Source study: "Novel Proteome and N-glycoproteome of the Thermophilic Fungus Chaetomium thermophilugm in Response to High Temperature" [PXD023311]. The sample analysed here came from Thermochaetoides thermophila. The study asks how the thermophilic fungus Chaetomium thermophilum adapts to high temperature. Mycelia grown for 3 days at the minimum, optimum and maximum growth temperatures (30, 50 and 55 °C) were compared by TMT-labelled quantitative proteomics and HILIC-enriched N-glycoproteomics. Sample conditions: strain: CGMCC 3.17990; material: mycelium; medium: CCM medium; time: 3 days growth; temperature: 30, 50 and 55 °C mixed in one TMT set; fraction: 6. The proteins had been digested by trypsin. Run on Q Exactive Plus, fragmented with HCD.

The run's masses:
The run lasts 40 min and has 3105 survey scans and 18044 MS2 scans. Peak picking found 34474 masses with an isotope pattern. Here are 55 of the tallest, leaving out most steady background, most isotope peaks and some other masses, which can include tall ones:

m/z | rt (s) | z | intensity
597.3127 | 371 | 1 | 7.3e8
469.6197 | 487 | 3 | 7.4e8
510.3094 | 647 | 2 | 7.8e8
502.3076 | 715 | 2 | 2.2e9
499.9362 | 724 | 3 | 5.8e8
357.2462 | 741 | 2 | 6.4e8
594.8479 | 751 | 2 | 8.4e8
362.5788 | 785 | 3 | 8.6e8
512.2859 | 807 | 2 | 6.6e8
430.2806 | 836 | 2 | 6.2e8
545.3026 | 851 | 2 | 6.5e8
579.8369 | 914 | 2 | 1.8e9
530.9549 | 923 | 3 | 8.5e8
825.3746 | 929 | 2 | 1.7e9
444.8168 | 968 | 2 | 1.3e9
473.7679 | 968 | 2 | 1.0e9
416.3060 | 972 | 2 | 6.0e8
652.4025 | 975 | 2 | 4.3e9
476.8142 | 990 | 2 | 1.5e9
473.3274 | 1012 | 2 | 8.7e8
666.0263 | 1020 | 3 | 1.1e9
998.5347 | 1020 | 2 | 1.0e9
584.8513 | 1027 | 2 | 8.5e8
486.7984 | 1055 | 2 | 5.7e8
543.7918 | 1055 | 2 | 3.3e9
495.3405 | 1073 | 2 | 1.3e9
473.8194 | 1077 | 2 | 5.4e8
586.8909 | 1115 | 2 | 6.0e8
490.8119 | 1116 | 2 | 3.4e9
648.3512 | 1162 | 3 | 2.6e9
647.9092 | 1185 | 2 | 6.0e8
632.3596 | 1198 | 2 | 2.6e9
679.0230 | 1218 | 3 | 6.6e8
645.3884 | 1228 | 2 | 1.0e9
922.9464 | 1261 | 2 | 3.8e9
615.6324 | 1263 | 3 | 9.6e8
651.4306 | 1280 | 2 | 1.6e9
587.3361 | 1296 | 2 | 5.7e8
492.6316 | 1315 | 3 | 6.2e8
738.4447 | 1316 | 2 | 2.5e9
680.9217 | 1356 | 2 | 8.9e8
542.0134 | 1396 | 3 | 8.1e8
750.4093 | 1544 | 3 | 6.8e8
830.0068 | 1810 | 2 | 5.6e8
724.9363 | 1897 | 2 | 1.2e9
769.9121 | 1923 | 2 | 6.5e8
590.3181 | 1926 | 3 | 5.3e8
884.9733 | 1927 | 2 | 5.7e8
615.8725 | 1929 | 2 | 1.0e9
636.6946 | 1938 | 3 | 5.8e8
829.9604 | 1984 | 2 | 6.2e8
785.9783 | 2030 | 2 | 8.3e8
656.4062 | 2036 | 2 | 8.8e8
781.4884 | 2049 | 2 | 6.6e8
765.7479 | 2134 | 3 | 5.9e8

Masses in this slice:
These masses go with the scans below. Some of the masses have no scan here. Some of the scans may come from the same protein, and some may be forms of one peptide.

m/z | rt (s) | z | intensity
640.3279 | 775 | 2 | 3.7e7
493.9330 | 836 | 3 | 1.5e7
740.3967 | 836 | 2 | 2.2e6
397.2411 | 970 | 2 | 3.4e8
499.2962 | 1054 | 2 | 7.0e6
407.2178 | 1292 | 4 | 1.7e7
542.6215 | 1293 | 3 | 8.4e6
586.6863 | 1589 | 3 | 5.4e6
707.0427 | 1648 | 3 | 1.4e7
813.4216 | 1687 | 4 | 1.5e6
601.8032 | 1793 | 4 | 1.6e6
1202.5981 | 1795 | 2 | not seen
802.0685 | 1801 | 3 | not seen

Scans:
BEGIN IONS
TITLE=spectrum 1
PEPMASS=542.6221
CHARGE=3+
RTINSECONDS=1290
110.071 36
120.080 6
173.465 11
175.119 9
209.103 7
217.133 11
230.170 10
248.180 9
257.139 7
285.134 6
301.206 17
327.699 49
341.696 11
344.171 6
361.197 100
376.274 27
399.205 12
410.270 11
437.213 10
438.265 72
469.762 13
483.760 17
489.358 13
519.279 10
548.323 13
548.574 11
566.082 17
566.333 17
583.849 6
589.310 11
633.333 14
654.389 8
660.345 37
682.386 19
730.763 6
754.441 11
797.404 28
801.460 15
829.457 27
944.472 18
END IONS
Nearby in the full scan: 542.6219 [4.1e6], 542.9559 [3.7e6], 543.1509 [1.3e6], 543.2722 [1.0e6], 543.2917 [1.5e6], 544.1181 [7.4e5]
Candidates:
1. (+229.16)-AHPFFHAIDWR | 99%
Matched peaks: immonium H 110.071, immonium F 120.080, y1 175.119, internal HA 209.103, cleaved tag 230.170, internal FH-CO 257.139, internal FH 285.134, b1 301.206, b4 2+ 341.696, y2-NH3 344.171, y2 361.197, y6 2+ 399.205, a2 410.270, internal HAID 437.213, b2 438.265, b6 2+ 483.760, b7 2+ 519.279, y4 589.310, b9 2+ 633.333, a4 654.389, y5 660.345, b4 682.386, y6 797.404, a5 801.460, b5 829.457, y7 944.472

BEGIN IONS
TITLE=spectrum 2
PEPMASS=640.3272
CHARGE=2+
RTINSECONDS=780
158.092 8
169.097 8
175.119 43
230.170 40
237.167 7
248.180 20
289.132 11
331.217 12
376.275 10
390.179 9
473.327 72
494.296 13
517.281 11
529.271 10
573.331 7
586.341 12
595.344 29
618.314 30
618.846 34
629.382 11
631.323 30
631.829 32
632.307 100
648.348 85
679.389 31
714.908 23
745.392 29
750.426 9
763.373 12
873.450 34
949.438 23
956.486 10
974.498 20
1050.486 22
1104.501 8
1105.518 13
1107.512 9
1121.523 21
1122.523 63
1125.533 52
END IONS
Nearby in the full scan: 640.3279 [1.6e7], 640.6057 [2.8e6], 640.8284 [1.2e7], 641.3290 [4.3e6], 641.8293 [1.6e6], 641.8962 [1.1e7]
Candidates:
1. (+229.16)-TGEDLQTMR | 99%
Matched peaks: y1-NH3 158.092, y1 175.119, cleaved tag 230.170, y2-NH3 289.132, b1 331.217, y3-NH3 390.179, b3 517.281, prec-H2O 2+ 631.323, prec-H2O 2+ 13C 631.829, b4 632.307, y5 648.348, b5 745.392, y6 763.373, b6 873.450, y8 949.438, b7-H2O 956.486, b7 974.498

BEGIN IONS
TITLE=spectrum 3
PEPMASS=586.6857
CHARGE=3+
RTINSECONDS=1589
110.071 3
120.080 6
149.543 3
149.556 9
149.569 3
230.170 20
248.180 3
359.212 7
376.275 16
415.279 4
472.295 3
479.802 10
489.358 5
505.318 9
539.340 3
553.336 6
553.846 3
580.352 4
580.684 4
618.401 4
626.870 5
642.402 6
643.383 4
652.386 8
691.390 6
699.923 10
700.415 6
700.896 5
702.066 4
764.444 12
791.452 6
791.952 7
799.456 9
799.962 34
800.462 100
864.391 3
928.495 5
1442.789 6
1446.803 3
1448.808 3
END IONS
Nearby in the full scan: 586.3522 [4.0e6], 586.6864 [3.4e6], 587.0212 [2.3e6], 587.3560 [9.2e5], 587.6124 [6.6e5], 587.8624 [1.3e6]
Candidates:
1. (+229.16)-ELK(+229.16)EFFEK(+229.16) with an M+1 precursor | 99%
Matched peaks: immonium F 120.080, cleaved tag 230.170, b1 359.212, y1 376.275, b3 2+ 415.279, b2 472.295, b4 2+ 479.802, y2 505.318, b5 2+ 553.336, prec-H2O 3+ 580.352, prec-H2O 3+ 13C 580.684, b6 2+ 626.870, y6 2+ 643.383, y3 652.386, b7 2+ 691.390, y7 2+ 699.923, y4 799.456, y4 13C 800.462, y5 928.495

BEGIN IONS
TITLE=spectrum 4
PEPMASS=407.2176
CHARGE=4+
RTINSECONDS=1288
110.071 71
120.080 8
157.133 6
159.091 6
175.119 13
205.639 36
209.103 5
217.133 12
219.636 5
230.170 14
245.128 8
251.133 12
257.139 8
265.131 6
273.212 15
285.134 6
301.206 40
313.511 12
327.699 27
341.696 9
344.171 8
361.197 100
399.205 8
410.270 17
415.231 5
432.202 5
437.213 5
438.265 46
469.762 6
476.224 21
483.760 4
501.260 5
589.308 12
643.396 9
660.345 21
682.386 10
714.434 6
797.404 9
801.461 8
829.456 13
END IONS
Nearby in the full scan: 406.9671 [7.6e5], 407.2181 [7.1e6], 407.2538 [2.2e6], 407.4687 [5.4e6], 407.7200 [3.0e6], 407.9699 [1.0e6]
The same neutral mass as scan 1, in a different charge state and at about the same time. Shared peaks include that scan's b5, b6 2+, y1, y2, y4, y5, y6 and y6 2+.
Candidates:
1. (+229.16)-AHPFFHAIDWR | 99%
Matched peaks: immonium H 110.071, immonium F 120.080, immonium W 159.091, y1 175.119, internal HA 209.103, internal PF-CO 217.133, b2 2+ 219.636, cleaved tag 230.170, internal PF 245.128, internal FH-CO 257.139, a1 273.212, internal FH 285.134, b1 301.206, b4 2+ 341.696, y2-NH3 344.171, y2 361.197, y6 2+ 399.205, a2 410.270, b5 2+ 415.231, internal FFH 432.202, internal HAID 437.213, b2 438.265, y3 476.224, b6 2+ 483.760, y4 589.308, y5 660.345, b4 682.386, y6 797.404, a5 801.461, b5 829.456

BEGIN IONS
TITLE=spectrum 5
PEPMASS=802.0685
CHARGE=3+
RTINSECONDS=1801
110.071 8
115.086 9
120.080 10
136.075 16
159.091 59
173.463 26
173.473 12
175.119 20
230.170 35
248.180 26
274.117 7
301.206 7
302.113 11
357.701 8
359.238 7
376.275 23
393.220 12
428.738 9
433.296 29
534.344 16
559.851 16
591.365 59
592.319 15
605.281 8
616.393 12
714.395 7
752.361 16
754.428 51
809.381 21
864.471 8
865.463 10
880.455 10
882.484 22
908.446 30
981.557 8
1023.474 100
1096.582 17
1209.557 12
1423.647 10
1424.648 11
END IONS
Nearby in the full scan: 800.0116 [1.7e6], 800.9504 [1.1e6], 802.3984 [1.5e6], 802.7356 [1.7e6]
Candidates:
1. (+229.16)-ASGFC(+57.02)GVDWVDVQYGTGK(+229.16) | 99%
Matched peaks: immonium F 120.080, immonium Y 136.075, immonium W 159.091, cleaved tag 230.170, internal DW-CO 274.117, b1 301.206, internal DW 302.113, y1 376.275, y2 433.296, y3 534.344, y4 591.365, b5 752.361, y5 754.428, b6 809.381, y6-H2O 864.471, y6-NH3 865.463, a7 880.455, y6 882.484, b7 908.446, y7 981.557, b8 1023.474, y8 1096.582, b9 1209.557, b11 1423.647, b11 13C 1424.648

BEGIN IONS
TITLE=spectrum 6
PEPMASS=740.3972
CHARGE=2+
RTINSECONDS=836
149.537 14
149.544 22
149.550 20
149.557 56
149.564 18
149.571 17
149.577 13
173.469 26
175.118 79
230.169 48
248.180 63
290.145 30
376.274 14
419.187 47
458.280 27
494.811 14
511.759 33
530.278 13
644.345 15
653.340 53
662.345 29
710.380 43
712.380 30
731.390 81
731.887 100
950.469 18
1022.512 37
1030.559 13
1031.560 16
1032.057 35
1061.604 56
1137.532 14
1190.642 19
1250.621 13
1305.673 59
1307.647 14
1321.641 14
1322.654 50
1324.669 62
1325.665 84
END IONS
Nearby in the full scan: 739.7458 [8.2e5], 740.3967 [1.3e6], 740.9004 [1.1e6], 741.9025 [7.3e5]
Candidates:
1. (+229.16)-LDMK(+229.16)DEDR | 99%
Matched peaks: y1 175.118, cleaved tag 230.169, y2 290.145, y3 419.187, b2 458.280, y6 2+ 511.759, b7 2+ 653.340, prec-H2O 2+ 731.390, prec-NH3 2+ 731.887, y6 1022.512, b5 1061.604, y7 1137.532, b6 1190.642, b7 1305.673

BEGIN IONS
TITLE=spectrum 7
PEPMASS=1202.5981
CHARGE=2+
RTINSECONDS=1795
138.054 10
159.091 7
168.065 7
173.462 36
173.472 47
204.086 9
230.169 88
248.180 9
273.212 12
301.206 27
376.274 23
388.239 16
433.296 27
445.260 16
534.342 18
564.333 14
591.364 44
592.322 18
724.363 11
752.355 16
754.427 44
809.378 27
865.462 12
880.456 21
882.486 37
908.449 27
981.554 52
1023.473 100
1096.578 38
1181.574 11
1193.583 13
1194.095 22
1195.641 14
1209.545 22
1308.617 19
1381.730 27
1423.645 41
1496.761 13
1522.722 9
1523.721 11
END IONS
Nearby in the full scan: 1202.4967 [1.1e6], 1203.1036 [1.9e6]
Same neutral mass as scan 5, in a different charge state and at about the same time. The peaks in common include scan 5's y1, y2, y3, y4, y5, y6, y7 and y8.
Candidates:
1. (+229.16)-ASGFC(+57.02)GVDWVDVQYGTGK(+229.16) | 99%
Matched peaks: immonium W 159.091, cleaved tag 230.169, a1 273.212, b1 301.206, y1 376.274, b2 388.239, y2 433.296, b3 445.260, y3 534.342, a4 564.333, y4 591.364, b4 592.322, a5 724.363, b5 752.355, y5 754.427, b6 809.378, y6-NH3 865.462, a7 880.456, y6 882.486, b7 908.449, y7 981.554, b8 1023.473, y8 1096.578, prec-H2O 2+ 1193.583, prec-NH3 2+ 1194.095, y9 1195.641, b9 1209.545, b10 1308.617, y10 1381.730, b11 1423.645, y11 1496.761, b12 1522.722, b12 13C 1523.721

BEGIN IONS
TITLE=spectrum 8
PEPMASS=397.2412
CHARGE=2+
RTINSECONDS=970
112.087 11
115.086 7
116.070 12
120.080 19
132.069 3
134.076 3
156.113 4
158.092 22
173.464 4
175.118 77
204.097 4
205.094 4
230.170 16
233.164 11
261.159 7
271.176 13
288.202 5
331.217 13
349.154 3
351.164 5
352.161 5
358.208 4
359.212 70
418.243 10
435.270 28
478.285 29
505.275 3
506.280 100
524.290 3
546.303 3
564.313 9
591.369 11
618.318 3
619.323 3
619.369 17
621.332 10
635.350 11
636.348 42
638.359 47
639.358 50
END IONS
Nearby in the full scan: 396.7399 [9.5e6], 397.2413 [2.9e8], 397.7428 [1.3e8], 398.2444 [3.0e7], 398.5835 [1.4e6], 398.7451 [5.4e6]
Candidates: not identified

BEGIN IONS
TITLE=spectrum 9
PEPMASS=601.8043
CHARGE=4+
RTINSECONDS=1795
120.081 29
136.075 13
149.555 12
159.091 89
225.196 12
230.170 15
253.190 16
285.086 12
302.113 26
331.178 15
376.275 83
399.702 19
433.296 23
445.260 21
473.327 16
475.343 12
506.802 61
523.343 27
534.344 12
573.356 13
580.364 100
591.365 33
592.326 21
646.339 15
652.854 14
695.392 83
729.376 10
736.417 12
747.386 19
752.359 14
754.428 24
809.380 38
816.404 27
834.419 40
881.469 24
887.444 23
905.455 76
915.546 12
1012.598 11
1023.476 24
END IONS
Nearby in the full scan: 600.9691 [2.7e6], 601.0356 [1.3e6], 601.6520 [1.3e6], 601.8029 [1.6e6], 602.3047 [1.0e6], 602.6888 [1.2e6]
The same neutral mass as scan 5, at another charge and at about the same time. Shared peaks include that scan's b5, b6, b8, y1, y2, y3, y4 and y5.
Candidates:
1. (+229.16)-ASGFC(+57.02)GVDWVDVQYGTGK(+229.16) | 99%
Matched peaks: immonium F 120.081, immonium Y 136.075, immonium W 159.091, cleaved tag 230.170, y1 376.275, y2 433.296, b3 445.260, y3 534.344, y4-H2O 573.356, y4 591.365, b4 592.326, y5-H2O 736.417, b5 752.359, y5 754.428, b6 809.380, b8 1023.476

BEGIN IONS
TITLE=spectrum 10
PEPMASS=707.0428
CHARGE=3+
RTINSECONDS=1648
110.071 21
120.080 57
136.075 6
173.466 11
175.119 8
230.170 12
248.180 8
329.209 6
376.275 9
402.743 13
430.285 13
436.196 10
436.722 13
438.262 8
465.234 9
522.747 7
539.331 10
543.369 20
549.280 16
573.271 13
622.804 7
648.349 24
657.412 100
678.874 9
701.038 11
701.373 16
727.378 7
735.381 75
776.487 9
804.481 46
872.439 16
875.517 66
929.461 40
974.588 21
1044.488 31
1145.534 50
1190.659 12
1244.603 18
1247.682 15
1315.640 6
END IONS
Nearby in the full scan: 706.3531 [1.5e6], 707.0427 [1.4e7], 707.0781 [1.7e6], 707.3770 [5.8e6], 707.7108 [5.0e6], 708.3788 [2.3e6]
Candidates:
1. (+229.16)-SLLNFAVTDGHSVIC(+57.02)TR | 99%
Matched peaks: immonium H 110.071, immonium F 120.080, y1 175.119, cleaved tag 230.170, b2 430.285, y3 436.196, y7 2+ 436.722, y8 2+ 465.234, y9 2+ 522.747, b3 543.369, y4 549.280, y10 2+ 573.271, y11 2+ 622.804, y5 648.349, b4 657.412, prec-H2O 3+ 701.038, prec-NH3 3+ 701.373, b12-H2O 2+ 727.378, y6 735.381, a5 776.487, b5 804.481, y7 872.439, b6 875.517, y8 929.461, b7 974.588, y9 1044.488, y10 1145.534, b9 1190.659, y11 1244.603, b10 1247.682, y12 1315.640

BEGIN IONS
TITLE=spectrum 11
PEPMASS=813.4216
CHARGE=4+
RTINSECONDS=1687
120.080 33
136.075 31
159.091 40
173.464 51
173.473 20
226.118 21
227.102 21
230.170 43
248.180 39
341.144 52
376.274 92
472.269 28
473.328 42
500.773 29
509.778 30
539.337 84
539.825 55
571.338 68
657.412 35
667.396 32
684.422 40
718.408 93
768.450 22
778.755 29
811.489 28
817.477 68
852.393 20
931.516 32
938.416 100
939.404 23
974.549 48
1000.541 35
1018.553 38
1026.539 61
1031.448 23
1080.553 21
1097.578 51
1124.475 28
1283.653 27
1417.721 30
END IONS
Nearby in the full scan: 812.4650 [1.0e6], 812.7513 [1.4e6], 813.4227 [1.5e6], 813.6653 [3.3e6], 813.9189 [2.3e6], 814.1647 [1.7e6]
Candidates:
1. (+229.16)-NQVFVNSVEGNPENPLWAGSNTQYK(+229.16) | 90%
Matched peaks: immonium F 120.080, immonium Y 136.075, immonium W 159.091, internal PE 227.102, cleaved tag 230.170, internal NPE 341.144, y1 376.274, b2 472.269, y2 539.337, b3 571.338, y3 667.396, b4 718.408, y4 768.450, b5 817.477, b6 931.516, b7-H2O 1000.541, b7 1018.553, y7 1026.539, y8-NH3 1080.553, y8 1097.578, y9 1283.653, b11 1417.721

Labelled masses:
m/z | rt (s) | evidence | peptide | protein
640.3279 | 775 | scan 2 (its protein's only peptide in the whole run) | (+229.16)-TGEDLQTMR | Succinate dehydrogenase assembly factor 2, mitochondrial (G0SDI2) (rests on one peptide)
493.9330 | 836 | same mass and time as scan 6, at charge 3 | (+229.16)-LDMK(+229.16)DEDR | non-specific serine/threonine protein kinase (G0S6P6)
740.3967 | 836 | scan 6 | (+229.16)-LDMK(+229.16)DEDR | non-specific serine/threonine protein kinase (G0S6P6)
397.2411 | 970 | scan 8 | not assigned | -
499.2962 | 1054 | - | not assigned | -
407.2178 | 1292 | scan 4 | (+229.16)-AHPFFHAIDWR | non-specific serine/threonine protein kinase (G0S6P6)
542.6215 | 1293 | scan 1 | (+229.16)-AHPFFHAIDWR | non-specific serine/threonine protein kinase (G0S6P6)
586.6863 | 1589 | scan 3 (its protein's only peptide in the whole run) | (+229.16)-ELK(+229.16)EFFEK(+229.16) with an M+1 precursor | RNA splicing factor (Pad-1)-like protein (G0RYJ9) (rests on one peptide)
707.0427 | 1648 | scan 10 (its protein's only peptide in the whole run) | (+229.16)-SLLNFAVTDGHSVIC(+57.02)TR | Amidophosphoribosyltransferase-like protein (G0SGC6) (rests on one peptide)
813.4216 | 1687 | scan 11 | (+229.16)-NQVFVNSVEGNPENPLWAGSNTQYK(+229.16) | non-specific serine/threonine protein kinase (G0S6P6)
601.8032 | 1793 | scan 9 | (+229.16)-ASGFC(+57.02)GVDWVDVQYGTGK(+229.16) | non-specific serine/threonine protein kinase (G0S6P6)
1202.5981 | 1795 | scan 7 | (+229.16)-ASGFC(+57.02)GVDWVDVQYGTGK(+229.16) | non-specific serine/threonine protein kinase (G0S6P6)
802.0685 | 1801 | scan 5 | (+229.16)-ASGFC(+57.02)GVDWVDVQYGTGK(+229.16) | non-specific serine/threonine protein kinase (G0S6P6)

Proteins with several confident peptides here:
- Scans 1, 4, 5, 6, 7, 9 and 11: 4 peptides of non-specific serine/threonine protein kinase (CTHT_0035130, G0S6P6, Chaetomium thermophilum). These scans cover residues 160-184, 255-272, 439-446 and 545-555 of its 637 residues.